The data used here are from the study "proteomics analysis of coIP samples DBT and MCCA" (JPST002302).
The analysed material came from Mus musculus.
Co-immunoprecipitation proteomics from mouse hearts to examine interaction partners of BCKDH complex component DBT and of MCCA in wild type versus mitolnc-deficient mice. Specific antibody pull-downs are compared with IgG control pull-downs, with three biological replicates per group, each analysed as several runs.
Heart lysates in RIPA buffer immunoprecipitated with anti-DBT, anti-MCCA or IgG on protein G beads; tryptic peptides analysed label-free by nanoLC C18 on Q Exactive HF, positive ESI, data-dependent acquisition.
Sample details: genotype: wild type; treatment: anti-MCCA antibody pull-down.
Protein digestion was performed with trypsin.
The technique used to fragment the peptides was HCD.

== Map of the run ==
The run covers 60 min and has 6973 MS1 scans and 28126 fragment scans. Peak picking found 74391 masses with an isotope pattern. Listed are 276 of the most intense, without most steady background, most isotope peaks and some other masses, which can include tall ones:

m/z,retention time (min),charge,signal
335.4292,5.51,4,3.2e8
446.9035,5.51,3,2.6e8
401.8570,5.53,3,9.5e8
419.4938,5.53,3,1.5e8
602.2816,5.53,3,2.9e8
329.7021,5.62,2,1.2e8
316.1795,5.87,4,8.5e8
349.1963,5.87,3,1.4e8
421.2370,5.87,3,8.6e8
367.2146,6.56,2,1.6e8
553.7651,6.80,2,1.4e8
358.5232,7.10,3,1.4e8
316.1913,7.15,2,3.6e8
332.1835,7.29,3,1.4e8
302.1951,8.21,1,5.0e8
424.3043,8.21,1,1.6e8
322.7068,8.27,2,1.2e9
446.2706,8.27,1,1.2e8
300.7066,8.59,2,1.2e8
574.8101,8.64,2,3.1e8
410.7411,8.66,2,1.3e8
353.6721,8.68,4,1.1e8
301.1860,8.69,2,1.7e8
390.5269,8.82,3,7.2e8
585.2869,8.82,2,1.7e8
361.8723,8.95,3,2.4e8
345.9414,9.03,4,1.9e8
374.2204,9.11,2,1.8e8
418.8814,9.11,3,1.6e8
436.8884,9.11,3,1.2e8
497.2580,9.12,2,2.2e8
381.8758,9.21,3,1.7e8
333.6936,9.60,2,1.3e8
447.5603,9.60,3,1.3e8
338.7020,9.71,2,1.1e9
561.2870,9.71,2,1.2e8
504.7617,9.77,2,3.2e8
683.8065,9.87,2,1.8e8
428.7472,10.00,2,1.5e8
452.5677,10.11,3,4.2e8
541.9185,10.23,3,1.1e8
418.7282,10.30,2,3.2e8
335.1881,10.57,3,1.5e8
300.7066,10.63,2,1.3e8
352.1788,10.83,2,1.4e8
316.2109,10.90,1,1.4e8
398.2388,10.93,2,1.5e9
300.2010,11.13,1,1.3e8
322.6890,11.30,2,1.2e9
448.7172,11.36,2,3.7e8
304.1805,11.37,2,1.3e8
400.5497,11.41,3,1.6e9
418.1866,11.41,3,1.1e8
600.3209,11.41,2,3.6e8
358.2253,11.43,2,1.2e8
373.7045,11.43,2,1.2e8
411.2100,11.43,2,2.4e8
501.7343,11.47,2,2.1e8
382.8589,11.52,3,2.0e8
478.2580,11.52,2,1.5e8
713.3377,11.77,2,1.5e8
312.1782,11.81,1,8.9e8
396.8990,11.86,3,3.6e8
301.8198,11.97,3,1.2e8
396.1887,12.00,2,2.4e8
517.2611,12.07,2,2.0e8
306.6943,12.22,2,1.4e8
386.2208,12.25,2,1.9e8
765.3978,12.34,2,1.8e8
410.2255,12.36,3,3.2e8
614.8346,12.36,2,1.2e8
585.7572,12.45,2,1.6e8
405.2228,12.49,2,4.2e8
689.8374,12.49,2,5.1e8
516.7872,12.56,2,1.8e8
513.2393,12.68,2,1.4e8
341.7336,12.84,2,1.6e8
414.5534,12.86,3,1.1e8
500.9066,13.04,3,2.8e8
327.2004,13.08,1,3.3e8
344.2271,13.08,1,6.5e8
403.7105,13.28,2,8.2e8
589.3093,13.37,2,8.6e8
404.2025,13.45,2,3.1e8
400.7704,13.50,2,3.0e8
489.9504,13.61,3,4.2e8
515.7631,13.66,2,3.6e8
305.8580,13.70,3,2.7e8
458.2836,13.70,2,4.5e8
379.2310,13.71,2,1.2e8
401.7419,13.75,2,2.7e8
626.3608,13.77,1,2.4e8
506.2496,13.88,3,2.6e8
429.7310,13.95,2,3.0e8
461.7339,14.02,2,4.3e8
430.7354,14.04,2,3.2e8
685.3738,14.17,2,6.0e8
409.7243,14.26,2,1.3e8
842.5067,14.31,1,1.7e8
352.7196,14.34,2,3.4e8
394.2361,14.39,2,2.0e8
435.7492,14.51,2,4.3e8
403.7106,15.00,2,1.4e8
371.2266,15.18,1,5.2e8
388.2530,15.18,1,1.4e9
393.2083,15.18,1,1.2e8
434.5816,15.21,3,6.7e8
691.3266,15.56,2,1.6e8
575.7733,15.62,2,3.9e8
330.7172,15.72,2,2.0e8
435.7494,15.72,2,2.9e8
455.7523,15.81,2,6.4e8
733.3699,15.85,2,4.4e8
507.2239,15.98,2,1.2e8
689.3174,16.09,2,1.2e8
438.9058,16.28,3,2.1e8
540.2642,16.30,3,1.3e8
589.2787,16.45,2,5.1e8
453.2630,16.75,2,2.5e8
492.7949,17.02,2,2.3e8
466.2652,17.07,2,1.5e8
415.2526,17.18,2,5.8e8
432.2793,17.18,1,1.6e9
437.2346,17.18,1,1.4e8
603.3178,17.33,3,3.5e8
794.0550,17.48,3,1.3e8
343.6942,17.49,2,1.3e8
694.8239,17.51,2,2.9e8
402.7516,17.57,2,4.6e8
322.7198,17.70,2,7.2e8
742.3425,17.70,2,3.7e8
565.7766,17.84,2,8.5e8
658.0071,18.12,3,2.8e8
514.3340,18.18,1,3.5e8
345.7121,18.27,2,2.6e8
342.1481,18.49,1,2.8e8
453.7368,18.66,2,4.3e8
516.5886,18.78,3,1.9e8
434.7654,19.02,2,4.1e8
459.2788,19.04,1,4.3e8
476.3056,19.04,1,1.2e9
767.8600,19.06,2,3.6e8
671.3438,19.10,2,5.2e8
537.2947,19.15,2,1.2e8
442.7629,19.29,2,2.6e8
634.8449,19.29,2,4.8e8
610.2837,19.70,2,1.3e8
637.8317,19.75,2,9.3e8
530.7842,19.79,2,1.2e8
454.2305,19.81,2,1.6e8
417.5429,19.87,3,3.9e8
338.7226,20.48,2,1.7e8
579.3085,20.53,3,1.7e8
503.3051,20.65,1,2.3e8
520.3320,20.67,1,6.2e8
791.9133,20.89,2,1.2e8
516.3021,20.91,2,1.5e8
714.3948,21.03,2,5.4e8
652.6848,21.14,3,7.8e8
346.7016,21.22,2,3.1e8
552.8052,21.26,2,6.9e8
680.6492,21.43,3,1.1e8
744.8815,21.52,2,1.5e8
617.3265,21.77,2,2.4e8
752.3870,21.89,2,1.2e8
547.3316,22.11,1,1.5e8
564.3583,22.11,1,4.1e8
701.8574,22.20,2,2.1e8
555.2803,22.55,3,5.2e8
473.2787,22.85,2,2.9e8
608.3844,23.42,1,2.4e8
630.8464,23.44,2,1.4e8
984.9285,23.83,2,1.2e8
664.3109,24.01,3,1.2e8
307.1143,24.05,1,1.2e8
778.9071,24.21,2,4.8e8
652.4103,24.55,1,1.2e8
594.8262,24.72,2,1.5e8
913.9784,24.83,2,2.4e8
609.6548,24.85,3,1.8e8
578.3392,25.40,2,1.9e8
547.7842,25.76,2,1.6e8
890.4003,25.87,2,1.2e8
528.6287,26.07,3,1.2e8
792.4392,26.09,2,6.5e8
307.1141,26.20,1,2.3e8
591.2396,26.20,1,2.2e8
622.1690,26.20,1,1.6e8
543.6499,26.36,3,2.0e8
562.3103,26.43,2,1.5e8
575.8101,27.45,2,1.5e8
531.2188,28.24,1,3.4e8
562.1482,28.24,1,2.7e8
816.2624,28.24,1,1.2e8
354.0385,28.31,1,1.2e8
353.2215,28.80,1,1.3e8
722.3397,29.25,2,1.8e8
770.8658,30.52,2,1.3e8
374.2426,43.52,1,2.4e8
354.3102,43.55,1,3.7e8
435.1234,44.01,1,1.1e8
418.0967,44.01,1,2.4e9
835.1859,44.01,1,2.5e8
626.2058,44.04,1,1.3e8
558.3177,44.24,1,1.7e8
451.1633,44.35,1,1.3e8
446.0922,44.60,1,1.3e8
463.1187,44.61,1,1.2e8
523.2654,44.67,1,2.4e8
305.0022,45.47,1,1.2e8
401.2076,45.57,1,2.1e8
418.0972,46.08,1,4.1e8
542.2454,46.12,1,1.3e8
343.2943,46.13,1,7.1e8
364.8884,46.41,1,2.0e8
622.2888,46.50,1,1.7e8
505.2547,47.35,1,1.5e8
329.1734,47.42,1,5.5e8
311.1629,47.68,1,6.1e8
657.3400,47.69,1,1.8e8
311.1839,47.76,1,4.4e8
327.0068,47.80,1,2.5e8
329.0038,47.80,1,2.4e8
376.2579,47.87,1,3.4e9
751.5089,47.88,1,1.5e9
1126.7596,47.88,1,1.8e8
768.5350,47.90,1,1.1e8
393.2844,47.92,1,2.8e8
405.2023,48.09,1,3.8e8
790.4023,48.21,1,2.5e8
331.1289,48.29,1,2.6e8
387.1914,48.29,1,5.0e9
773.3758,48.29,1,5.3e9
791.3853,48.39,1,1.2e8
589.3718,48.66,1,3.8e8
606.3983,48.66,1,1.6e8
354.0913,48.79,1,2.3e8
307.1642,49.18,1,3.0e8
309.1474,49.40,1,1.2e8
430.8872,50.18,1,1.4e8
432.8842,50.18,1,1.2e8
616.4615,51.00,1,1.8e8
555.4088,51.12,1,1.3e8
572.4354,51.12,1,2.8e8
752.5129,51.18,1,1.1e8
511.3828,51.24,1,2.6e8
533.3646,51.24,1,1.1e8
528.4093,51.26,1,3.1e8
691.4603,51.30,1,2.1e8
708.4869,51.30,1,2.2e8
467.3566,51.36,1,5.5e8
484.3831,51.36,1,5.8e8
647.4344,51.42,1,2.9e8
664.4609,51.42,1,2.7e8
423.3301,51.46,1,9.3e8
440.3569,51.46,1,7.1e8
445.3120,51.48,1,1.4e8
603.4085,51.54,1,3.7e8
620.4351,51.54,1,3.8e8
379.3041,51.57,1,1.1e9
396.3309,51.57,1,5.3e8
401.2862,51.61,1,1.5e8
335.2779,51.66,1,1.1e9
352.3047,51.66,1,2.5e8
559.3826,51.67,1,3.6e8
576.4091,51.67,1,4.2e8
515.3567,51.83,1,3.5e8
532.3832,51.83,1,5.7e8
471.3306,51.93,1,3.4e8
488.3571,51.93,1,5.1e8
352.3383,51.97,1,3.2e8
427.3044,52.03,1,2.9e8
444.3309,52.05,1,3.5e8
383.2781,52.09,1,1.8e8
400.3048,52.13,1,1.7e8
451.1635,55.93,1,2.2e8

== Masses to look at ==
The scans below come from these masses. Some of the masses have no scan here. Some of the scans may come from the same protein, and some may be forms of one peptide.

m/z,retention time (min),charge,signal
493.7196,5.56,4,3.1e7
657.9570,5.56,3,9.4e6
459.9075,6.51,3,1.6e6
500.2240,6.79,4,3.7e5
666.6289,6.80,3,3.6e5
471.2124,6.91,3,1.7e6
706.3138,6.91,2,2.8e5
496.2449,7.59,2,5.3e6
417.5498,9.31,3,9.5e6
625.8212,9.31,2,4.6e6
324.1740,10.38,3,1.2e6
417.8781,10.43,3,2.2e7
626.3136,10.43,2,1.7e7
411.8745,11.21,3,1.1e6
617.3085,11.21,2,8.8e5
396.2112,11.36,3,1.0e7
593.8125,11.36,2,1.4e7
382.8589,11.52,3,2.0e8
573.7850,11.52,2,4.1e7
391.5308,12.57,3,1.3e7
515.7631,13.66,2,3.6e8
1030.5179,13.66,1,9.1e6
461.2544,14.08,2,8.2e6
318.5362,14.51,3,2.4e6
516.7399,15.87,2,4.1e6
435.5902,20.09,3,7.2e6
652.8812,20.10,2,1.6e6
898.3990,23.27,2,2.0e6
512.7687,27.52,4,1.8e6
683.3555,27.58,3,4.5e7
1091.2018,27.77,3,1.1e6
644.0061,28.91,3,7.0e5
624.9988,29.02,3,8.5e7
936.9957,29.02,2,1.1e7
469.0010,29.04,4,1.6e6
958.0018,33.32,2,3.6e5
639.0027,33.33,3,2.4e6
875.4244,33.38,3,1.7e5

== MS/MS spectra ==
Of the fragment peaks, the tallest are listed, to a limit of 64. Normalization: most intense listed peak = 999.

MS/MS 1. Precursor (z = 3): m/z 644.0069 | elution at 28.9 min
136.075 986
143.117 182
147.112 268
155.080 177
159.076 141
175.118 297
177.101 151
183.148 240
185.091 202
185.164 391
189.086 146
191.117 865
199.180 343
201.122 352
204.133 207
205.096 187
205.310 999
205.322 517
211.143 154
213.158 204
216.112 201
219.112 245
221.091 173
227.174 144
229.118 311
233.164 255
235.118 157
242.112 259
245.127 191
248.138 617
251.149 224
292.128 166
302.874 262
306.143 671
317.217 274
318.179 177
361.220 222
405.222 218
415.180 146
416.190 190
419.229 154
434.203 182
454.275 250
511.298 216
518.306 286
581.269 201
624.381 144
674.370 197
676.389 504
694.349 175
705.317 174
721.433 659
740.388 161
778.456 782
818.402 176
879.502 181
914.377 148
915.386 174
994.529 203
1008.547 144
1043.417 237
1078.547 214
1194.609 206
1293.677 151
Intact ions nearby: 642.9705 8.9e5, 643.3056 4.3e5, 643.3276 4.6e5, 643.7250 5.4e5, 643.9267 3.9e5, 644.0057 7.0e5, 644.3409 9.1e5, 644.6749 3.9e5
Fragment assignments: 147.11: y_1+ | 191.12: a_2+ | 204.13: y_2+ | 219.11: b_2+ | 306.14: internal FTG | 317.22: y_3+ | 318.18: internal GFI | 415.18: internal VEAD | 419.23: internal TGFI | 511.30: y_4+ | 624.38: y_5+ | 778.46: y_7+ | 879.50: y_8+ | 994.53: y_9+ | 1194.61: y_11+ | 1293.68: y_12+
Interpretation: AFTGFIVEADTPGIH(cam)IGK - low
Source protein: Medium-chain specific acyl-CoA dehydrogenase, mitochondrial (Acadm, P45952), if the peptide is right

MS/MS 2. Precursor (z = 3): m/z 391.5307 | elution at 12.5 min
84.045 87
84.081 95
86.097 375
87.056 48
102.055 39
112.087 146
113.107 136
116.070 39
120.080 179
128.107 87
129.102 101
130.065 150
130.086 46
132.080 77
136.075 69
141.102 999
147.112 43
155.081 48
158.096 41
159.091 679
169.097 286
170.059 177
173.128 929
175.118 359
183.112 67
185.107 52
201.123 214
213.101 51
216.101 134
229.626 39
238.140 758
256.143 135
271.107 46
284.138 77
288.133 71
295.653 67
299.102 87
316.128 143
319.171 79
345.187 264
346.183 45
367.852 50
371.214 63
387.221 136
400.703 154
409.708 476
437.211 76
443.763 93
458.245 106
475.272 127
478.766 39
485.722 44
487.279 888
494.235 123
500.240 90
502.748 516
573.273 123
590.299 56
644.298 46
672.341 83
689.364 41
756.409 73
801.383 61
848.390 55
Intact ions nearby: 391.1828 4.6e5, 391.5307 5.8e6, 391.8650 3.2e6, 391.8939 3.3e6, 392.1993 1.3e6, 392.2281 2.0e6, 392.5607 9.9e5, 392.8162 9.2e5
Fragment assignments: 84.05: immonium E-H2O | 102.06: immonium E | 112.09: immonium R-NH3 | 141.10: a_2+ | 159.09: immonium W | 169.10: b_2+ | 175.12: y_1+ | 229.63: y_4-NH3++ | 238.14: y_4++ | 288.13: internal WE-CO | 295.65: y_5++ | 316.13: internal WE | 345.19: y_6++ | 371.21: y_3-NH3+ | 400.70: y_7-H2O++ | 409.71: y_7++ | 458.25: y_4-NH3+ | 475.27: y_4+ | 494.24: y_8-NH3++ | 502.75: y_8++ | 573.27: y_5-NH3+ | 590.30: y_5+ | 672.34: y_6-NH3+ | 689.36: y_6+ | 801.38: y_7-NH3+
Interpretation: (+26)-AAWEVDSGRR - fairly high
Source protein: Medium-chain specific acyl-CoA dehydrogenase, mitochondrial (Acadm, P45952)

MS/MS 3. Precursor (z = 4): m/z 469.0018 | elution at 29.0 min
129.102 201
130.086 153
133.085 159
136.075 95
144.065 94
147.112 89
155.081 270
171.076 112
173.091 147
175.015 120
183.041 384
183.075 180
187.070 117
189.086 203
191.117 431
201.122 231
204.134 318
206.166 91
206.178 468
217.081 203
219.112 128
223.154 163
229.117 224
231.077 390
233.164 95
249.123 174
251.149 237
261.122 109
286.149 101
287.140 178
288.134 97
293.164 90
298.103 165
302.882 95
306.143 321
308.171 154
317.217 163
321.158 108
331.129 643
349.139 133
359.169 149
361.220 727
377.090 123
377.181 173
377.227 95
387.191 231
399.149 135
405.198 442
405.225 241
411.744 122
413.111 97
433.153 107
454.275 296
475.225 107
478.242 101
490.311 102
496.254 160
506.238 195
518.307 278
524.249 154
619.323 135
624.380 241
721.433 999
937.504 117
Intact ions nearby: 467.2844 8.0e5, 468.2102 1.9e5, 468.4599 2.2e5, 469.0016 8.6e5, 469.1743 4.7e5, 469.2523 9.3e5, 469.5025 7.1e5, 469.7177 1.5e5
Fragment assignments: 129.10: y_1-H2O+ | 130.09: y_1-NH3+ | 147.11: y_1+ | 191.12: a_2+ | 204.13: y_2+ | 219.11: b_2+ | 288.13: internal FTG-H2O | 306.14: internal FTG | 308.17: internal GIH | 317.22: y_3+ | 359.17: b_4-H2O+ | 361.22: y_7++ | 377.18: b_4+ | 405.23: internal PGIH | 411.74: y_8++ | 454.28: y_4+ | 496.25: a_5+ | 506.24: b_5-H2O+ | 518.31: internal PGIHI | 524.25: b_5+ | 619.32: b_6-H2O+ | 624.38: y_6+ | 721.43: y_7+ | 937.50: y_9+
Interpretation: AFTGFIVEADTPGIHIGK - high
Source protein: Medium-chain specific acyl-CoA dehydrogenase, mitochondrial (Acadm, P45952)

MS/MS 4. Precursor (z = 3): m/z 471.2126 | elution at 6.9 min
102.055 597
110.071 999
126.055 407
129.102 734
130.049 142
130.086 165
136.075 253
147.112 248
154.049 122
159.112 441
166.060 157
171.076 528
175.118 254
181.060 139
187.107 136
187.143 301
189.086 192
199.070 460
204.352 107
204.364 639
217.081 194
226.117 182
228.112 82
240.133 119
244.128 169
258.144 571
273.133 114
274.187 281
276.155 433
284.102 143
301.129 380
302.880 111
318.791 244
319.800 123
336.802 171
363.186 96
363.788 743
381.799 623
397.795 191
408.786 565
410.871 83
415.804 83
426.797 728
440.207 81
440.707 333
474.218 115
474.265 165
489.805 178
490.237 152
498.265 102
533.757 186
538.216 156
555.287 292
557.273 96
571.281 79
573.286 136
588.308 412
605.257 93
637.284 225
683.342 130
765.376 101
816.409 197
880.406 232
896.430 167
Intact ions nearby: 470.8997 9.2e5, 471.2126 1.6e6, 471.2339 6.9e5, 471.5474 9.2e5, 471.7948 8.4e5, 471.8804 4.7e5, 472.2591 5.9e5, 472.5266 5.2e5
Fragment assignments: 102.06: a_1+ | 129.10: y_1-H2O+ | 130.09: y_1-NH3+ | 147.11: y_1+ | 189.09: a_2+ | 199.07: b_2-H2O+ | 217.08: b_2+ | 258.14: y_2-H2O+ | 276.16: y_2+ | 440.71: y_7++ | 474.22: y_4-CH4SO+ | 490.24: y_8++ | 533.76: y_9++ | 538.22: y_4+ | 573.29: y_5-CH4SO+ | 637.28: y_5+ | 765.38: y_6+ | 816.41: y_7-CH4SO+ | 880.41: y_7+
Interpretation: ESESVDKVM(ox)DQ(deam)K - high
Source protein: Heterogeneous nuclear ribonucleoprotein D0 (Hnrnpd, Q60668)

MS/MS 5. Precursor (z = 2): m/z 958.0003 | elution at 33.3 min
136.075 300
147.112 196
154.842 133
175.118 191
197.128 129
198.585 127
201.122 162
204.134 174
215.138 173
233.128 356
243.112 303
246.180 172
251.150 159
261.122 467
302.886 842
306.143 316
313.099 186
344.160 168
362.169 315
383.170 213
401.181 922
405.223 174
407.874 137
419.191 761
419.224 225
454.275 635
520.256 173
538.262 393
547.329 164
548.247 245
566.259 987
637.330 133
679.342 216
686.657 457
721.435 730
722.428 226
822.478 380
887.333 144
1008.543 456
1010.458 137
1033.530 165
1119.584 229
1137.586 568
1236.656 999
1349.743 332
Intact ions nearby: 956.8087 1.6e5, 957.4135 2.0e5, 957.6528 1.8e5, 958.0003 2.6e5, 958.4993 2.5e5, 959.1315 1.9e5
Compared with scan 3, this peptide measures about 42.01 Da heavier. Recurring here: that scan's y_1+, y_2+, y_4+ and y_7+. Shifted by that mass: scan 3's b_2+ to 261.12, b_4+ to 419.19, b_5+ to 566.26.
Fragment assignments: 147.11: y_1+ | 204.13: y_2+ | 233.13: a_2+ | 243.11: b_2-H2O+ | 251.15: internal IH | 261.12: b_2+ | 306.14: internal FTG | 344.16: b_3-H2O+ | 362.17: b_3+ | 401.18: b_4-H2O+ | 405.22: internal PGIH | 419.19: b_4+ | 419.22: internal TGFI | 454.28: y_4+ | 538.26: a_5+ | 548.25: b_5-H2O+ | 566.26: b_5+ | 679.34: b_6+ | 721.44: y_7+ | 822.48: y_8+ | 1008.54: y_10+ | 1119.58: y_11-H2O+ | 1137.59: y_11+ | 1236.66: y_12+ | 1349.74: y_13+
Interpretation: (ac)-AFTGFIVEADTPGIHIGK - fairly high
Source protein: Medium-chain specific acyl-CoA dehydrogenase, mitochondrial (Acadm, P45952)

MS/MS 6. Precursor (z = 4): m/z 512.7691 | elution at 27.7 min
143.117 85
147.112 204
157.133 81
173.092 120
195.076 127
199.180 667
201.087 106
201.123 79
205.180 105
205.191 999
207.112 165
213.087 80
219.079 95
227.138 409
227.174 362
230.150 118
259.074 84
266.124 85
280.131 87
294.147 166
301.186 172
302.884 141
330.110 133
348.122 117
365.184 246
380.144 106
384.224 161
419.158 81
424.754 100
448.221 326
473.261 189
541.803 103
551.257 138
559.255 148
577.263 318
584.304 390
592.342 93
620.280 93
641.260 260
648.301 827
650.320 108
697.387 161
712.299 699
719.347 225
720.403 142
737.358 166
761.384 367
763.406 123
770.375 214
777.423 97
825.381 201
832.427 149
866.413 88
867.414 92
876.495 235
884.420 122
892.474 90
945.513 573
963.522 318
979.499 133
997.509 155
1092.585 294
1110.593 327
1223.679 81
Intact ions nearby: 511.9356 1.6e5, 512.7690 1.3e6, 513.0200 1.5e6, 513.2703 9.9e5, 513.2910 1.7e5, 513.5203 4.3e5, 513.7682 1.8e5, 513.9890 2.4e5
Fragment assignments: 147.11: y_1+ | 199.18: a_2+ | 227.17: b_2+ | 230.15: y_2-CH4SO+ | 294.15: y_2+ | 301.19: y_3-CH4SO+ | 330.11: internal AEM(ox)-H2O | 348.12: internal AEM(ox) | 365.18: y_3+ | 419.16: internal AEM(ox)A | 448.22: y_4-CH4SO+ | 473.26: b_9-H2O++ | 577.26: y_5-CH4SO+ | 592.34: b_5+ | 641.26: y_5+ | 648.30: y_6-CH4SO+ | 712.30: y_6+ | 720.40: b_6+ | 761.38: y_7-CH4SO+ | 777.42: b_7+ | 825.38: y_7+ | 876.50: b_8+ | 945.51: b_9-H2O+ | 963.52: b_9+ | 1092.59: b_10-H2O+ | 1110.59: b_10+ | 1223.68: b_11+
Interpretation: LLVEHQGVSFLLAEM(ox)AM(ox)K - high
Source protein: Medium-chain specific acyl-CoA dehydrogenase, mitochondrial (Acadm, P45952)

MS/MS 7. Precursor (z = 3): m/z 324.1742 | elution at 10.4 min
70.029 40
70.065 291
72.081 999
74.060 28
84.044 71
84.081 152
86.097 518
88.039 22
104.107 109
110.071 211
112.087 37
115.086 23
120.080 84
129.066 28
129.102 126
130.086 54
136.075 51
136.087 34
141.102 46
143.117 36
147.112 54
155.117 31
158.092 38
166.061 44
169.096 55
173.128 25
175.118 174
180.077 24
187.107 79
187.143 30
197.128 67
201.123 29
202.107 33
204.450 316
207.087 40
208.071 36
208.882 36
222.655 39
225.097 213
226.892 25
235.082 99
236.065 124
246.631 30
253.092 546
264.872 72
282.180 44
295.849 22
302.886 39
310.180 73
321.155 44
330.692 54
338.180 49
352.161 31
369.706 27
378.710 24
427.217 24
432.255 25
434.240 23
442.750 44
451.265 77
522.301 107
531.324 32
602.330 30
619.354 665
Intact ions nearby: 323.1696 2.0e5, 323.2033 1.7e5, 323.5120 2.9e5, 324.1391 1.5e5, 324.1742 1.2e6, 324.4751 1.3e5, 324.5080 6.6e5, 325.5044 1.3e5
Fragment assignments: 70.07: immonium P | 72.08: immonium V | 86.10: immonium L/I | 88.04: immonium D | 110.07: immonium H | 112.09: immonium R-NH3 | 136.08: immonium Y | 141.10: internal PA-CO | 158.09: y_1-NH3+ | 169.10: internal PA | 175.12: y_1+ | 187.11: a_2+ | 225.10: internal DH-CO | 253.09: internal DH | 282.18: internal PAL | 310.18: y_5++ | 321.16: y_2-NH3+ | 338.18: y_2+ | 352.16: b_3+ | 378.71: y_6++ | 427.22: y_7-H2O++ | 434.24: y_3-NH3+ | 451.27: y_3+ | 522.30: y_4+ | 602.33: y_5-NH3+ | 619.35: y_5+
Interpretation: VDHPALYR - high
Source protein: Mitochondrial tRNA-specific 2-thiouridylase 1 (Trmu, Q9DAT5)

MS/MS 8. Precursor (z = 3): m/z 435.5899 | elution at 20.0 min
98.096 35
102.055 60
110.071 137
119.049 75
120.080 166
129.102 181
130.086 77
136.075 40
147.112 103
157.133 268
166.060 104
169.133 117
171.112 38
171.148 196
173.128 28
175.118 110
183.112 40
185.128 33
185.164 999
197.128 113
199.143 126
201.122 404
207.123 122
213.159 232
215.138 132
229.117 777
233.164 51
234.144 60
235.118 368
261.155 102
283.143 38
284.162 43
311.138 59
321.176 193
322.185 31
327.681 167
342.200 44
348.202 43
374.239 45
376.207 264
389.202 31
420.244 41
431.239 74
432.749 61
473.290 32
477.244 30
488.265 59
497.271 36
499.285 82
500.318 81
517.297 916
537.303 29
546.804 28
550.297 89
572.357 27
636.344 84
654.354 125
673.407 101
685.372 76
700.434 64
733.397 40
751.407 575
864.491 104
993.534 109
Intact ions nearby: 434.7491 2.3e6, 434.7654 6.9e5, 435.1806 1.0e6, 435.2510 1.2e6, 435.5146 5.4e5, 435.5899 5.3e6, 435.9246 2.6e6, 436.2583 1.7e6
Fragment assignments: 102.06: immonium E | 110.07: immonium H | 129.10: y_1-H2O+ | 130.09: y_1-NH3+ | 147.11: y_1+ | 169.13: internal PV-CO | 171.15: internal VV-CO | 185.16: a_2+ | 197.13: internal PV | 199.14: internal VV | 201.12: internal VE-CO | 207.12: internal PH-CO | 213.16: b_2+ | 229.12: internal VE | 234.14: y_2+ | 235.12: internal PH | 284.16: internal PVS | 321.18: y_3+ | 327.68: y_6++ | 342.20: internal VEL | 348.20: internal LPH | 376.21: y_7++ | 420.24: y_4+ | 431.24: internal PHPV | 432.75: y_8++ | 477.24: internal ELPH | 488.27: y_9-H2O++ | 497.27: y_9++ | 499.29: y_5-H2O+ | 517.30: y_5+ | 546.80: y_10++ | 636.34: y_6-H2O+ | 654.35: y_6+ | 733.40: y_7-H2O+ | 751.41: y_7+ | 864.49: y_8+ | 993.53: y_9+
Interpretation: LVVELPHPVSSK - high
Source protein: Prostaglandin reductase-3 (Ptgr3, Q8BGC4)

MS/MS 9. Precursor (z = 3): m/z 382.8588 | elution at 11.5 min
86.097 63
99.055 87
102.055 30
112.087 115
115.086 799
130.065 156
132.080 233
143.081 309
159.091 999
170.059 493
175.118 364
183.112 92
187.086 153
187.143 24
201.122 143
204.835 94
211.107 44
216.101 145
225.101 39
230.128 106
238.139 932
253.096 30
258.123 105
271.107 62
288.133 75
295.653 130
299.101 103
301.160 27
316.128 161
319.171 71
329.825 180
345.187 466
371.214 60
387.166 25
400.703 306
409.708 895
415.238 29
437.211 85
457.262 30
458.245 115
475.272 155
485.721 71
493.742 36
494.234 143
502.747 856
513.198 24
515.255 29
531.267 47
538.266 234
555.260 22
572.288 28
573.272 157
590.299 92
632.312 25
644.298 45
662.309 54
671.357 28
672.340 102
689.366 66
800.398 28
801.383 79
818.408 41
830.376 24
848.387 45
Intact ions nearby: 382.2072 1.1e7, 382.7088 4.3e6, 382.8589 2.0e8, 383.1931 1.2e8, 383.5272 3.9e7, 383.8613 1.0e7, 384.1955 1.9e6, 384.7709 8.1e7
Against scan 2, this peptide measures about 26.02 Da lighter. Shared peaks include that scan's y_4+, y_4++, y_5+, y_5++, y_6+, y_6++, y_7++ and y_8++. Moved by the same mass: that scan's b_2+ to 143.08.
Fragment assignments: 102.06: immonium E | 112.09: immonium R-NH3 | 115.09: a_2+ | 143.08: b_2+ | 159.09: immonium W | 175.12: y_1+ | 230.13: internal AW-CO | 238.14: y_4++ | 258.12: internal AW | 288.13: internal WE-CO | 295.65: y_5++ | 301.16: internal SGR | 316.13: internal WE | 345.19: y_6++ | 371.21: y_3-NH3+ | 387.17: internal AWE | 400.70: y_7-H2O++ | 409.71: y_7++ | 457.26: y_4-H2O+ | 458.25: y_4-NH3+ | 475.27: y_4+ | 493.74: y_8-H2O++ | 494.23: y_8-NH3++ | 502.75: y_8++ | 538.27: y_9++ | 572.29: y_5-H2O+ | 573.27: y_5-NH3+ | 590.30: y_5+ | 671.36: y_6-H2O+ | 672.34: y_6-NH3+ | 689.37: y_6+ | 800.40: y_7-H2O+ | 801.38: y_7-NH3+ | 818.41: y_7+
Interpretation: AAWEVDSGRR - high
Source protein: Medium-chain specific acyl-CoA dehydrogenase, mitochondrial (Acadm, P45952)

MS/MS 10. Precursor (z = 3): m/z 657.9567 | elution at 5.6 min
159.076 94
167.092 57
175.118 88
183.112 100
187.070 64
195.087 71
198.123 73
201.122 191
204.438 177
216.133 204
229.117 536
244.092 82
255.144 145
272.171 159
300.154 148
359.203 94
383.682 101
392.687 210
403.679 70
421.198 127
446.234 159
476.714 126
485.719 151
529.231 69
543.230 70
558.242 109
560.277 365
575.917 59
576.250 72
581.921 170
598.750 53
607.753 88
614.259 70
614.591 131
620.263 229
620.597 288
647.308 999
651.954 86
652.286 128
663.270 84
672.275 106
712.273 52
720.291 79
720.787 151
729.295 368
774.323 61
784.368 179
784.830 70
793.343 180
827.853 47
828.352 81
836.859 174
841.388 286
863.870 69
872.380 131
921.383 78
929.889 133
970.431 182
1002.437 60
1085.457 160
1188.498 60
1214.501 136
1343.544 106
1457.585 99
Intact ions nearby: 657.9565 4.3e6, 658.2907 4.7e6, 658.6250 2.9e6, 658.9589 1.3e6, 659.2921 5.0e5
Fragment assignments: 159.08: internal AS | 167.09: internal GH-CO | 175.12: y_1+ | 187.07: internal DA | 195.09: internal GH | 198.12: internal SK-H2O | 201.12: a_2+ | 216.13: internal SK | 229.12: b_2+ | 244.09: internal NE | 255.14: y_2-NH3+ | 272.17: y_2+ | 300.15: b_3+ | 359.20: y_3+ | 383.68: y_7-H2O++ | 392.69: y_7++ | 421.20: y_8++ | 446.23: y_4+ | 476.71: y_9-H2O++ | 485.72: y_9++ | 543.23: y_10++ | 558.24: y_15+++ | 560.28: y_5+ | 581.92: y_16+++ | 598.75: y_11-H2O++ | 607.75: y_11++ | 620.26: y_17+++ | 620.60: y_17+++ 13C | 647.31: y_6+ | 651.95: p-H2O+++ | 652.29: p-NH3+++ | 663.27: y_12-H2O++ | 672.28: y_12++ | 720.29: y_13-H2O++ | 720.79: y_13-NH3++ | 729.30: y_13++ | 784.37: y_7+ | 784.83: y_14-NH3++ | 793.34: y_14++ | 827.85: y_15-H2O++ | 828.35: y_15-NH3++ | 836.86: y_15++ | 841.39: y_8+ | 863.87: y_16-NH3++ | 872.38: y_16++ | 921.38: y_17-NH3++ | 929.89: y_17++ | 970.43: y_9+ | 1002.44: b_9+ | 1085.46: y_10+ | 1188.50: b_11+ | 1214.50: y_11+ | 1343.54: y_12+ | 1457.59: y_13+
Interpretation: IDASKNEEDEGHSNSSPR - high
Source protein: Heterogeneous nuclear ribonucleoprotein D0 (Hnrnpd, Q60668)

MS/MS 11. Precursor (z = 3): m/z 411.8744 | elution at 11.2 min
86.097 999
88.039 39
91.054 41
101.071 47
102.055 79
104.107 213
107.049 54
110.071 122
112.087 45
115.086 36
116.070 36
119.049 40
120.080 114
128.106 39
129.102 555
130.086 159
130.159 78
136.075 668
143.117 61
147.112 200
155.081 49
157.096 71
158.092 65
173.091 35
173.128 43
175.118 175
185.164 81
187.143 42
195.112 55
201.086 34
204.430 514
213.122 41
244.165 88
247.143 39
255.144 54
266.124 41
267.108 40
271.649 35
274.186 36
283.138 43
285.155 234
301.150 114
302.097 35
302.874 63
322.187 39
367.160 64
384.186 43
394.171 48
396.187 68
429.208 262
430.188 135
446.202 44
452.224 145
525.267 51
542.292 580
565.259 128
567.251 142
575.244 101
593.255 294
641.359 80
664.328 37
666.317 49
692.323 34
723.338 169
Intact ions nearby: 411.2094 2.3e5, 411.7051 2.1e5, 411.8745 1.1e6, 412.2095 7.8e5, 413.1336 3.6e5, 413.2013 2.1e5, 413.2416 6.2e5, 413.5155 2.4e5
Fragment assignments: 86.10: immonium L/I | 88.04: immonium D | 101.07: immonium Q | 102.06: immonium E | 129.10: y_1-H2O+ | 130.09: y_1-NH3+ | 136.08: immonium Y | 147.11: y_1+ | 271.65: y_5++ | 283.14: b_3-H2O+ | 301.15: b_3+ | 302.10: internal GDE | 396.19: internal IN(-nh3)GQ | 429.21: y_4+ | 430.19: b_4+ | 525.27: y_5-NH3+ | 542.29: y_5+ | 565.26: a_5+ | 575.24: b_5-H2O+ | 593.26: b_5+ | 641.36: y_6+ | 664.33: a_6+ | 692.32: b_6+
Interpretation: KGDEYVIN(-nh3)GQK - low; KGDEYVINGQ(-nh3)K - very low
Same sequence; the site is what is uncertain.
Source protein: Medium-chain specific acyl-CoA dehydrogenase, mitochondrial (Acadm, P45952), if the peptide is right

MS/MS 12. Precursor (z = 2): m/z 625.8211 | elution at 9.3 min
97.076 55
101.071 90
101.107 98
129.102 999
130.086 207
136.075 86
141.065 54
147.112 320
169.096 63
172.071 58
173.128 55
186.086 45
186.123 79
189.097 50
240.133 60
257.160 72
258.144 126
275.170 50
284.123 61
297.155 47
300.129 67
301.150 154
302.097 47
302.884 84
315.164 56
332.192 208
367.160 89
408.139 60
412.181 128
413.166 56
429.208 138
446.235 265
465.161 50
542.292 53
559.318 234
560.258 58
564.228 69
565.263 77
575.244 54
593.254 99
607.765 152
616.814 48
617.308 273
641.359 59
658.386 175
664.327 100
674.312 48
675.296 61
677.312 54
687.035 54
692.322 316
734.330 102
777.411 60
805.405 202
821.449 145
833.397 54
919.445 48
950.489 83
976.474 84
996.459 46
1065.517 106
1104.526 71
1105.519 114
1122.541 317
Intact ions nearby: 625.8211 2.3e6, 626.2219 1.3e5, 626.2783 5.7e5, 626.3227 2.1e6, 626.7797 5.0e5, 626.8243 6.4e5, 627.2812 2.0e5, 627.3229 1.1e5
Fragment assignments: 101.07: immonium Q | 101.11: a_1+ | 129.10: y_1-H2O+ | 130.09: y_1-NH3+ | 136.08: immonium Y | 147.11: y_1+ | 169.10: b_2-NH3+ | 172.07: internal NG | 186.09: internal GQ | 186.12: b_2+ | 257.16: y_2-H2O+ | 258.14: y_2-NH3+ | 275.17: y_2+ | 284.12: b_3-NH3+ | 300.13: internal NGQ | 301.15: b_3+ | 302.10: internal GDE | 315.16: y_3-NH3+ | 332.19: y_3+ | 408.14: internal DEY | 412.18: b_4-H2O+ | 413.17: b_4-NH3+ | 429.21: y_4-NH3+ | 446.24: y_4+ | 465.16: internal GDEY | 542.29: y_5-NH3+ | 559.32: y_5+ | 565.26: a_5+ | 575.24: b_5-H2O+ | 593.25: b_5+ | 616.81: p-H2O++ | 617.31: p-NH3++ | 641.36: y_6-NH3+ | 658.39: y_6+ | 664.33: a_6+ | 674.31: b_6-H2O+ | 675.30: b_6-NH3+ | 692.32: b_6+ | 777.41: a_7+ | 805.41: b_7+ | 821.45: y_7+ | 919.45: b_8+ | 950.49: y_8+ | 976.47: b_9+ | 1065.52: y_9+ | 1104.53: b_10+ | 1105.52: y_10-NH3+ | 1122.54: y_10+
Interpretation: KGDEYVINGQK - high
Source protein: Medium-chain specific acyl-CoA dehydrogenase, mitochondrial (Acadm, P45952)

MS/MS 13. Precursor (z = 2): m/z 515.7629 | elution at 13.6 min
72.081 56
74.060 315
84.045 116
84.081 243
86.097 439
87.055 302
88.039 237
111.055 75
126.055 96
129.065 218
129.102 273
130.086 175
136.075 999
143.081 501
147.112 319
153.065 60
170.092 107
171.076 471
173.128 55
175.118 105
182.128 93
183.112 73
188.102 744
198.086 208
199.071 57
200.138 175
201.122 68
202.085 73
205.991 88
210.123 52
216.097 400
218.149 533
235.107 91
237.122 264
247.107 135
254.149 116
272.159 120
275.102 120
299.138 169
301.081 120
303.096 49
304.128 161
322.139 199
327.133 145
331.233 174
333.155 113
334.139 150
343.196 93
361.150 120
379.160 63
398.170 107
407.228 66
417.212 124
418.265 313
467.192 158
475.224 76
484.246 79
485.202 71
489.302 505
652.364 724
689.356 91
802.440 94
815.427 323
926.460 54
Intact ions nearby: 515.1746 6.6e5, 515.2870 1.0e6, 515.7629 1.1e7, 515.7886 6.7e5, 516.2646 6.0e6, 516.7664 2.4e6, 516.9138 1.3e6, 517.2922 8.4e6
Fragment assignments: 74.06: immonium T | 84.08: immonium K-NH3 | 86.10: immonium L/I | 87.06: a_1+ | 129.10: y_1-H2O+ | 130.09: y_1-NH3+ | 136.08: immonium Y | 147.11: y_1+ | 188.10: a_2+ | 198.09: b_2-H2O+ | 199.07: b_2-NH3+ | 200.14: y_2-H2O+ | 201.12: y_2-NH3+ | 216.10: b_2+ | 218.15: y_2+ | 235.11: internal YA | 254.15: internal ASI-H2O | 272.16: internal ASI | 299.14: internal YY-CO | 304.13: internal YAS-H2O | 322.14: internal YAS | 327.13: internal YY | 331.23: y_3+ | 343.20: internal ASIA | 361.15: b_3-H2O+ | 379.16: b_3+ | 398.17: internal YYA | 418.27: y_4+ | 485.20: internal YYAS | 489.30: y_5+ | 652.36: y_6+ | 815.43: y_7+
Interpretation: NTYYASIAK - high
Source protein: Medium-chain specific acyl-CoA dehydrogenase, mitochondrial (Acadm, P45952)

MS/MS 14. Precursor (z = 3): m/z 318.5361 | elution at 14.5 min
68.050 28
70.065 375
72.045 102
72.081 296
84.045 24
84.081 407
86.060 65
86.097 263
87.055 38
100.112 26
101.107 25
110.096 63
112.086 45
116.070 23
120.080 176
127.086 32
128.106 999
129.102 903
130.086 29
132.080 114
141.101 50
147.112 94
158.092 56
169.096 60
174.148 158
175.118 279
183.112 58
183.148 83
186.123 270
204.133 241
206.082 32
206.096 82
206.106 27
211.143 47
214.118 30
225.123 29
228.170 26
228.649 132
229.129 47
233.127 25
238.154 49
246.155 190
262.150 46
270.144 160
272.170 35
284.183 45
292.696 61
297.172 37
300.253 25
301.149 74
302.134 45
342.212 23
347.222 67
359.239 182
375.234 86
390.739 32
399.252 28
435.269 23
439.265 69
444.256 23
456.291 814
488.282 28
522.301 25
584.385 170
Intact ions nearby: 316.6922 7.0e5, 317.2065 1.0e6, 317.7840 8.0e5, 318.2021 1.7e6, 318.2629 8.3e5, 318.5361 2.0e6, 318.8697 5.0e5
Fragment assignments: 70.07: immonium P | 72.08: immonium V | 84.08: immonium K-NH3 | 86.10: immonium L/I | 87.06: immonium N | 101.11: a_1+ | 112.09: immonium R-NH3 | 158.09: y_1-NH3+ | 175.12: y_1+ | 211.14: b_2-NH3+ | 228.17: b_2+ | 228.65: y_4++ | 272.17: y_2+ | 342.21: b_3+ | 439.27: y_4-NH3+ | 456.29: y_4+
Interpretation: KVNRALPR - fairly high
Source protein: DNA polymerase epsilon catalytic subunit A (Pole, Q9WVF7)

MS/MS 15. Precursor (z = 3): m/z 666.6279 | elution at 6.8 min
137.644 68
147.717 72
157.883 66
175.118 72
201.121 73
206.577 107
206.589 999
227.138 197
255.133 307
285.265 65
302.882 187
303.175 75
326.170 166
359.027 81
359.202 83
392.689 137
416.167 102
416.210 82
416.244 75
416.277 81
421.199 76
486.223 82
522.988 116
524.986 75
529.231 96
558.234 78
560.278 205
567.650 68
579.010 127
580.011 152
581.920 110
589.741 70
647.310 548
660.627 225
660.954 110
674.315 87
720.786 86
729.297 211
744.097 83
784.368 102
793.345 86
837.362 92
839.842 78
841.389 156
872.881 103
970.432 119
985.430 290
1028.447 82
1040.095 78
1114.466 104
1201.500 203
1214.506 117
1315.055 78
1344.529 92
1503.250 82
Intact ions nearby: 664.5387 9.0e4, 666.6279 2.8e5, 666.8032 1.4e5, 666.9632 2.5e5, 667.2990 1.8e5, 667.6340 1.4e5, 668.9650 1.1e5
Relative to scan 10, the neutral mass is about 26.01 Da heavier. The peaks in common include that scan's y_6+, y_7+, y_8+, y_8++, y_9+, y_13++, y_14++ and y_16+++. Shifted by that mass: scan 10's b_2+ to 255.13, b_3+ to 326.17, b_9+ to 1028.45, b_11+ to 1214.51.
Fragment assignments: 175.12: y_1+ | 227.14: a_2+ | 255.13: b_2+ | 326.17: b_3+ | 359.20: y_3+ | 421.20: y_8++ | 560.28: y_5+ | 581.92: y_16+++ | 647.31: y_6+ | 660.63: p-H2O+++ | 660.95: p-NH3+++ | 720.79: y_13-NH3++ | 729.30: y_13++ | 784.37: y_7+ | 793.35: y_14++ | 841.39: y_8+ | 970.43: y_9+ | 1028.45: b_9+ | 1214.51: b_11+
Interpretation: (+26)-IDASKNEEDEGHSNSSPR - fairly high
Source protein: Heterogeneous nuclear ribonucleoprotein D0 (Hnrnpd, Q60668)

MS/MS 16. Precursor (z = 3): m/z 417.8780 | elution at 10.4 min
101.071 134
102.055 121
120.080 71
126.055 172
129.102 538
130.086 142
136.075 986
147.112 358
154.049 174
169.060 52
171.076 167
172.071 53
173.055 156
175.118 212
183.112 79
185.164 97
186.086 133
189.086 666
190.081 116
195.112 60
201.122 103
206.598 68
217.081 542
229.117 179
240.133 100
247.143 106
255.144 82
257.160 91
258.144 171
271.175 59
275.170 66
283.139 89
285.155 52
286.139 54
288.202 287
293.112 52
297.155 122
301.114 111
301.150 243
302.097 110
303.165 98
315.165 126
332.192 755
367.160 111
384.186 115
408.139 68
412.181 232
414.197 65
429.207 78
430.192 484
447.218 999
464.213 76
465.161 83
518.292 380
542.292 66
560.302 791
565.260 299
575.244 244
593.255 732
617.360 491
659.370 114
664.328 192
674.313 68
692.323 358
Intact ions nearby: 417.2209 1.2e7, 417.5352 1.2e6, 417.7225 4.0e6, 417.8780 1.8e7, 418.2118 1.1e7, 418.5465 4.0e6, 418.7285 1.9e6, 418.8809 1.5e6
Relative to scan 12, this peptide measures about 0.98 Da heavier. Shared peaks include that scan's b_3+, b_5+, b_6+, y_1+, y_2+ and y_3+. Moved by the same mass: scan 12's y_4+ to 447.22, y_5+ to 560.30, y_6+ to 659.37.
Fragment assignments: 101.07: immonium Q | 102.06: immonium E | 129.10: y_1-H2O+ | 130.09: y_1-NH3+ | 136.08: immonium Y | 147.11: y_1+ | 173.06: internal GD | 186.09: internal GQ | 201.12: internal IN(deam)-CO | 229.12: internal IN(deam) | 257.16: y_2-H2O+ | 258.14: y_2-NH3+ | 275.17: y_2+ | 283.14: b_3-H2O+ | 286.14: internal IN(deam)G | 293.11: internal EY | 301.11: internal N(deam)GQ | 301.15: b_3+ | 302.10: internal GDE | 315.17: y_3-NH3+ | 332.19: y_3+ | 408.14: internal DEY | 412.18: b_4-H2O+ | 414.20: internal IN(deam)GQ | 429.21: y_4-H2O+ | 430.19: b_4+ | 447.22: y_4+ | 465.16: internal GDEY | 560.30: y_5+ | 565.26: a_5+ | 575.24: b_5-H2O+ | 593.26: b_5+ | 659.37: y_6+ | 664.33: a_6+ | 674.31: b_6-H2O+ | 692.32: b_6+
Interpretation: KGDEYVIN(deam)GQK - high
Source protein: Medium-chain specific acyl-CoA dehydrogenase, mitochondrial (Acadm, P45952)

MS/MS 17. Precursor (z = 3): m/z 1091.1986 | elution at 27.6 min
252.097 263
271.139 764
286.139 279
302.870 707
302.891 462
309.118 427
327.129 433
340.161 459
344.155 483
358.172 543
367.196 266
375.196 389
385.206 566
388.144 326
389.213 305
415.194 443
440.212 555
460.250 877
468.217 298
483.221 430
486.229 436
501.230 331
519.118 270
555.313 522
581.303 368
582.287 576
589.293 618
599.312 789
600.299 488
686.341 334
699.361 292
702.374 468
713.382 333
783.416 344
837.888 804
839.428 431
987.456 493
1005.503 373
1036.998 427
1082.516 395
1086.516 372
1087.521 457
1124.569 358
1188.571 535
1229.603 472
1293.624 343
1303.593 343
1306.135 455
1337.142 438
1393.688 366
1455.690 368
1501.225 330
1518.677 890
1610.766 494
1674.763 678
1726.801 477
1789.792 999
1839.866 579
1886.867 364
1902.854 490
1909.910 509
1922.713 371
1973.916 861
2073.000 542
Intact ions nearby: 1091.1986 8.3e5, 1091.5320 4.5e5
Fragment assignments: 271.14: b_3+ | 286.14: internal GDL | 340.16: b_4-H2O+ | 344.16: internal QSQ | 358.17: b_4+ | 385.21: internal GDLV | 389.21: y_3+ | 415.19: internal AQSQ | 460.25: y_4+ | 468.22: b_5-H2O+ | 486.23: b_5+ | 581.30: b_6-H2O+ | 582.29: b_6-NH3+ | 589.29: y_5+ | 599.31: b_6+ | 686.34: b_7+ | 702.37: y_6+ | 837.89: y_15++ | 839.43: y_7+ | 1037.00: y_19++ | 1082.52: b_11-H2O+ | 1086.52: y_20++ | 1087.52: y_9+ | 1124.57: y_10-CH4SO+ | 1188.57: y_10+ | 1293.62: y_24++ | 1303.59: y_11+ | 1337.14: y_25++ | 1393.69: y_26++ | 1501.23: y_28++ | 1518.68: y_13+ | 1610.77: y_15-CH4SO+ | 1674.76: y_15+ | 1789.79: y_16+ | 1902.85: y_17+ | 1909.91: y_18-CH4SO+ | 1973.92: y_18+ | 2073.00: y_19+
Interpretation: AAQSQLSQ(deam)GDLVVAIDGVNTDTM(ox)THLEAQNK - low
Source protein: LIM domain-binding protein 3 (Ldb3, Q9JKS4), if the peptide is right

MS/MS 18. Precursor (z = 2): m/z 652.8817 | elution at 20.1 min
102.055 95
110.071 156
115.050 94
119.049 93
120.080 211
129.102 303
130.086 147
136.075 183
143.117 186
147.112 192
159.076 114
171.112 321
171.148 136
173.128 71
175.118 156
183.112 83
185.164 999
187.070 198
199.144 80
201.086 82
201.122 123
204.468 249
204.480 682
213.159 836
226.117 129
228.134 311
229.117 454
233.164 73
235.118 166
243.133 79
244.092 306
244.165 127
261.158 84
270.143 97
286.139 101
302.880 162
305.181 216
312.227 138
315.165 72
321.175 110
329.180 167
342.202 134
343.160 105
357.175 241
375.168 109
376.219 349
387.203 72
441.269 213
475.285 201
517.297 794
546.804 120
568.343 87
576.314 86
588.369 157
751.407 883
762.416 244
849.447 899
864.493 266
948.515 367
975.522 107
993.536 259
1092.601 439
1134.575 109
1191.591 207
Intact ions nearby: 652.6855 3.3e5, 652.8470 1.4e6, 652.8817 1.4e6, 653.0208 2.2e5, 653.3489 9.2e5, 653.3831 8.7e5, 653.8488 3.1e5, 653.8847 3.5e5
The same neutral mass as scan 8, in a different charge state and at about the same time. Recurring here: scan 8's b_2+, y_1+, y_3+, y_5+, y_7+, y_8+, y_9+ and y_10++.
Fragment assignments: 102.06: immonium E | 110.07: immonium H | 129.10: y_1-H2O+ | 130.09: y_1-NH3+ | 147.11: y_1+ | 185.16: a_2+ | 213.16: b_2+ | 312.23: b_3+ | 321.18: y_3+ | 342.20: internal VEL | 441.27: b_4+ | 517.30: y_5+ | 546.80: y_10++ | 751.41: y_7+ | 864.49: y_8+ | 975.52: y_9-H2O+ | 993.54: y_9+ | 1092.60: y_10+
Interpretation: LVVELPHPVSSK - high
Source protein: Prostaglandin reductase-3 (Ptgr3, Q8BGC4)

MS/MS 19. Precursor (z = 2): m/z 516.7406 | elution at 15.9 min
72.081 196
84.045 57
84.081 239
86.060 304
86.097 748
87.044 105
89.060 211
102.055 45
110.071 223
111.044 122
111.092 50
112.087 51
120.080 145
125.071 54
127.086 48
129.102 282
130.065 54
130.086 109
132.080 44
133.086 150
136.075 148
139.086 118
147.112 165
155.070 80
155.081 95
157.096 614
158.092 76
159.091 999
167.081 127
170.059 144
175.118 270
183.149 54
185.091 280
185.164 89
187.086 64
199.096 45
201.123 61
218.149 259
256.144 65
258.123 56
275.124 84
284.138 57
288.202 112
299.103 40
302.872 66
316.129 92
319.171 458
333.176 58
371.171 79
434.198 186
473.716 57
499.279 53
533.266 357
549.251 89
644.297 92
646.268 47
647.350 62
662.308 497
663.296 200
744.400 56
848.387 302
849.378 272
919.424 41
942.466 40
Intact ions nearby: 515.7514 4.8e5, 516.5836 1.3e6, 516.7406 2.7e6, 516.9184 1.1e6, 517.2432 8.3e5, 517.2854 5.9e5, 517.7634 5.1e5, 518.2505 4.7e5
Fragment assignments: 72.08: immonium V | 84.05: immonium E-H2O | 86.06: a_1+ | 102.06: immonium E | 112.09: immonium R-NH3 | 157.10: a_2+ | 158.09: y_1-NH3+ | 159.09: immonium W | 167.08: b_2-H2O+ | 175.12: y_1+ | 185.09: b_2+ | 258.12: internal AW | 316.13: internal WE | 319.17: y_3+ | 371.17: b_3+ | 434.20: y_4+ | 533.27: y_5+ | 644.30: y_6-H2O+ | 662.31: y_6+ | 848.39: y_7+ | 919.42: y_8+
Interpretation: (ac)-AAWEVDSGR - fairly high
Source protein: Medium-chain specific acyl-CoA dehydrogenase, mitochondrial (Acadm, P45952)

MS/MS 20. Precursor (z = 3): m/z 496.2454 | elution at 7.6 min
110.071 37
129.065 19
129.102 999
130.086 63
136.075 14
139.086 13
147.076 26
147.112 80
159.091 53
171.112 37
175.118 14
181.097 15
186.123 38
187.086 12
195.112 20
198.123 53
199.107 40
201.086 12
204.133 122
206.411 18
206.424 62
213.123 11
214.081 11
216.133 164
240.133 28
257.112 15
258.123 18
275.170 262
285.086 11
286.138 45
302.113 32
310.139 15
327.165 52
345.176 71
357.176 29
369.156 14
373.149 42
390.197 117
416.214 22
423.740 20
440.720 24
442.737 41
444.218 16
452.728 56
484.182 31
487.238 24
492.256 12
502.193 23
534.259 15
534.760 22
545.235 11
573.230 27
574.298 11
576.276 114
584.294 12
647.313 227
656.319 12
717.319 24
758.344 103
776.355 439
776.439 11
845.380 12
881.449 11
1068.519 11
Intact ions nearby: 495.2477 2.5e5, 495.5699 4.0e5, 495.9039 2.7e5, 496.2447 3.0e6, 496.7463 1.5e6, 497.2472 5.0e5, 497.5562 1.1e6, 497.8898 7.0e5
Fragment assignments: none
Interpretation: unidentified

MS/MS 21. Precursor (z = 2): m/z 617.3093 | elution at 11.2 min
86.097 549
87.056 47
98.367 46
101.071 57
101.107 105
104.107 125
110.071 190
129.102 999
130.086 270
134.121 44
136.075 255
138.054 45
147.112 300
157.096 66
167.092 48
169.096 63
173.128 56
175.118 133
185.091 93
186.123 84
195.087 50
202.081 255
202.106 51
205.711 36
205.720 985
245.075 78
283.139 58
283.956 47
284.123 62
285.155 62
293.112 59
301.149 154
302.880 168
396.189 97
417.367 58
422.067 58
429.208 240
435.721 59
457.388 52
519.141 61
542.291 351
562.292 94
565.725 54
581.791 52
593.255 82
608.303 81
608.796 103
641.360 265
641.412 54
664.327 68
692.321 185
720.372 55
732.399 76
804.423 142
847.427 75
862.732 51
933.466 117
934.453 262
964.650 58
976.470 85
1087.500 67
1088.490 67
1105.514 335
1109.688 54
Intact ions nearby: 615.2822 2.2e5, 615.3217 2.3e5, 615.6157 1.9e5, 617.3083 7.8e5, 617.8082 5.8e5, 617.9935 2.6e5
Compared with scan 12, this peptide measures about 17.02 Da lighter. Shared peaks include that scan's b_2+, b_3+, b_5+, b_6+, b_9+ and y_1+. Shifted by that mass: scan 12's b_10+ to 1087.50, y_4+ to 429.21, y_5+ to 542.29, y_6+ to 641.36, y_7+ to 804.42.
Fragment assignments: 86.10: immonium L/I | 87.06: immonium N | 101.11: a_1+ | 129.10: y_1-H2O+ | 130.09: y_1-NH3+ | 136.08: immonium Y | 147.11: y_1+ | 169.10: b_2-NH3+ | 186.12: b_2+ | 245.08: internal DE | 283.14: b_3-H2O+ | 284.12: b_3-NH3+ | 285.16: internal ING | 293.11: internal EY | 301.15: b_3+ | 396.19: internal INGQ(-nh3) | 429.21: y_4+ | 542.29: y_5+ | 593.26: b_5+ | 608.30: p-H2O++ | 608.80: p-NH3++ | 641.36: y_6+ | 664.33: a_6+ | 692.32: b_6+ | 804.42: y_7+ | 933.47: y_8+ | 976.47: b_9+ | 1087.50: b_10+ | 1088.49: y_10-NH3+ | 1105.51: y_10+
Interpretation: KGDEYVINGQ(-nh3)K - low; KGDEYVIN(-nh3)GQK - very low
Same sequence; the site is what is uncertain.
Source protein: Medium-chain specific acyl-CoA dehydrogenase, mitochondrial (Acadm, P45952), if the peptide is right

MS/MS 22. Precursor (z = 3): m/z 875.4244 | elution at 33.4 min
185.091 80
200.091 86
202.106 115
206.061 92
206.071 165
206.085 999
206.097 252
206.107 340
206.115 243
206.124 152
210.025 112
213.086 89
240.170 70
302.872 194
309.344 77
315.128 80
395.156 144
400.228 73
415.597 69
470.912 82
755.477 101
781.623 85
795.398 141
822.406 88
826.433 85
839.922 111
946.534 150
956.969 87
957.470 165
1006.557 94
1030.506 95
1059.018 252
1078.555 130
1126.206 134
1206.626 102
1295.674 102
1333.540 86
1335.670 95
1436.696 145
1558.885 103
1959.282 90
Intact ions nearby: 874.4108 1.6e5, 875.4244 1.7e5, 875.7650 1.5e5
Fragment assignments: 213.09: a_2+ | 395.16: b_4+ | 400.23: y_4-H2O+ | 795.40: y_21+++ | 822.41: y_7+ | 839.92: y_14++ | 956.97: y_16++ | 957.47: y_16++ 13C | 1030.51: y_17++ | 1059.02: y_18++ | 1078.56: y_9+ | 1206.63: y_10+ | 1335.67: y_11+ | 1436.70: y_12+
Interpretation: (pyro)-QEPGLGFSFELTEQQKEFQATAR - fairly high
Source protein: Medium-chain specific acyl-CoA dehydrogenase, mitochondrial (Acadm, P45952)

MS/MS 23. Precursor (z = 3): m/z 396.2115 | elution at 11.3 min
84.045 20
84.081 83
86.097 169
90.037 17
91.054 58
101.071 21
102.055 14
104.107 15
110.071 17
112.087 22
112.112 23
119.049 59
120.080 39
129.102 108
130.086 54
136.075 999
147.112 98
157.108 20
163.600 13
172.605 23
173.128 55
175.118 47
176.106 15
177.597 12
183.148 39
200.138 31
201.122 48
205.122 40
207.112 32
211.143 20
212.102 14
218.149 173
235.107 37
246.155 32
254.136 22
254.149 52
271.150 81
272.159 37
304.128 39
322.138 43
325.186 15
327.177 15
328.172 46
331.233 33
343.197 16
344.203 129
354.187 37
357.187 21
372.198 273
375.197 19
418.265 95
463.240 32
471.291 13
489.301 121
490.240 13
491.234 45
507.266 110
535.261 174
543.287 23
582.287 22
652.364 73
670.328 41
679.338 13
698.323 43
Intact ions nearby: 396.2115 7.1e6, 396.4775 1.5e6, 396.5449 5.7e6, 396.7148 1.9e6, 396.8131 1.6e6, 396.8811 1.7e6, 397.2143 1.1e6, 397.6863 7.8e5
Against scan 13, the neutral mass is about 156.10 Da heavier. Shared peaks include scan 13's y_1+, y_2+, y_3+, y_4+, y_5+ and y_6+. Shifted by that mass: scan 13's b_2+ to 372.20 (b_3+ here), b_3+ to 535.26 (b_4+ here).
Fragment assignments: 84.08: immonium K-NH3 | 86.10: immonium L/I | 112.09: immonium R-NH3 | 129.10: y_1-H2O+ | 130.09: y_1-NH3+ | 136.08: immonium Y | 147.11: y_1+ | 177.60: b_3-H2O++ | 200.14: y_2-H2O+ | 201.12: y_2-NH3+ | 207.11: internal YA-CO | 218.15: y_2+ | 235.11: internal YA | 254.15: internal ASI-H2O | 271.15: b_2+ | 272.16: internal ASI | 304.13: internal YAS-H2O | 322.14: internal YAS | 331.23: y_3+ | 343.20: internal ASIA | 344.20: a_3+ | 354.19: b_3-H2O+ | 372.20: b_3+ | 418.27: y_4+ | 471.29: y_5-H2O+ | 489.30: y_5+ | 507.27: a_4+ | 535.26: b_4+ | 652.36: y_6+ | 670.33: a_5+ | 698.32: b_5+
Interpretation: RNTYYASIAK - high
Source protein: Medium-chain specific acyl-CoA dehydrogenase, mitochondrial (Acadm, P45952)

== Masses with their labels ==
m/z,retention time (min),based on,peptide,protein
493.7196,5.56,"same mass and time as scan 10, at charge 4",IDASKNEEDEGHSNSSPR,Hnrnpd
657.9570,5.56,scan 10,IDASKNEEDEGHSNSSPR,Hnrnpd
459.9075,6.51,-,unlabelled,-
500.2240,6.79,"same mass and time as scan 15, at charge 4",(+26)-IDASKNEEDEGHSNSSPR,Hnrnpd
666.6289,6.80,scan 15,(+26)-IDASKNEEDEGHSNSSPR,Hnrnpd
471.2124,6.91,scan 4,ESESVDKVM(ox)DQ(deam)K,Hnrnpd
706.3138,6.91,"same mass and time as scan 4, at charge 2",ESESVDKVM(ox)DQ(deam)K,Hnrnpd
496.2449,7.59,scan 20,unlabelled,-
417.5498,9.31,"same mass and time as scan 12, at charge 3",KGDEYVINGQK,Acadm
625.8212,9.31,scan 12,KGDEYVINGQK,Acadm
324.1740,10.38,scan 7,VDHPALYR,Trmu
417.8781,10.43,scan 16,KGDEYVIN(deam)GQK,Acadm
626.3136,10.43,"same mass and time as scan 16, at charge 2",KGDEYVIN(deam)GQK,Acadm
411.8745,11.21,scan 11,KGDEYVIN(-nh3)GQK (uncertain),"Acadm, if the peptide is right"
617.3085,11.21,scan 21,KGDEYVINGQ(-nh3)K (uncertain),"Acadm, if the peptide is right"
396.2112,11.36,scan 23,RNTYYASIAK,Acadm
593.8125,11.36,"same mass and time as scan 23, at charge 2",RNTYYASIAK,Acadm
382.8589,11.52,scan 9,AAWEVDSGRR,Acadm
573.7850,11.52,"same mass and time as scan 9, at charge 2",AAWEVDSGRR,Acadm
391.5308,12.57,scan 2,(+26)-AAWEVDSGRR,Acadm
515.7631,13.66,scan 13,NTYYASIAK,Acadm
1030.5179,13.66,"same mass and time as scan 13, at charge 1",NTYYASIAK,Acadm
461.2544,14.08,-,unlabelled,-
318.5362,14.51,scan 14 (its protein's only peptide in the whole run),KVNRALPR,Pole (rests on one peptide)
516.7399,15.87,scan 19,(ac)-AAWEVDSGR,Acadm
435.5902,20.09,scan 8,LVVELPHPVSSK,Ptgr3
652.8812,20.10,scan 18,LVVELPHPVSSK,Ptgr3
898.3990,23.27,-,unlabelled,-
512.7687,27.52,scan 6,LLVEHQGVSFLLAEM(ox)AM(ox)K,Acadm
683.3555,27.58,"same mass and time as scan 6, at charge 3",LLVEHQGVSFLLAEM(ox)AM(ox)K,Acadm
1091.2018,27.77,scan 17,AAQSQLSQ(deam)GDLVVAIDGVNTDTM(ox)THLEAQNK (uncertain),"Ldb3, if the peptide is right"
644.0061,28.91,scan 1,AFTGFIVEADTPGIH(cam)IGK (only a guess),"Acadm, if the peptide is right"
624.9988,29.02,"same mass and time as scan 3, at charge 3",AFTGFIVEADTPGIHIGK,Acadm
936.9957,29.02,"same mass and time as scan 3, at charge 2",AFTGFIVEADTPGIHIGK,Acadm
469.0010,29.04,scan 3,AFTGFIVEADTPGIHIGK,Acadm
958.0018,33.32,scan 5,(ac)-AFTGFIVEADTPGIHIGK,Acadm
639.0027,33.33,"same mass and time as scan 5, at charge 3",(ac)-AFTGFIVEADTPGIHIGK,Acadm
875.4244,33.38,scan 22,(pyro)-QEPGLGFSFELTEQQKEFQATAR,Acadm

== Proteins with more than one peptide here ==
- Scans 2, 3, 5, 6, 9, 12, 13, 16, 19, 22 and 23: 8 peptides of Medium-chain specific acyl-CoA dehydrogenase, mitochondrial (Acadm, P45952). These scans cover residues 31-53, 179-189, 218-235, 312-329 and 340-358 of its 421 residues. Scans 1, 11 and 21 may belong here too.
- Scans 4, 10 and 15: 2 peptides of Heterogeneous nuclear ribonucleoprotein D0 (Hnrnpd, Q60668). These scans cover residues 68-85 and 147-158 of its 355 residues.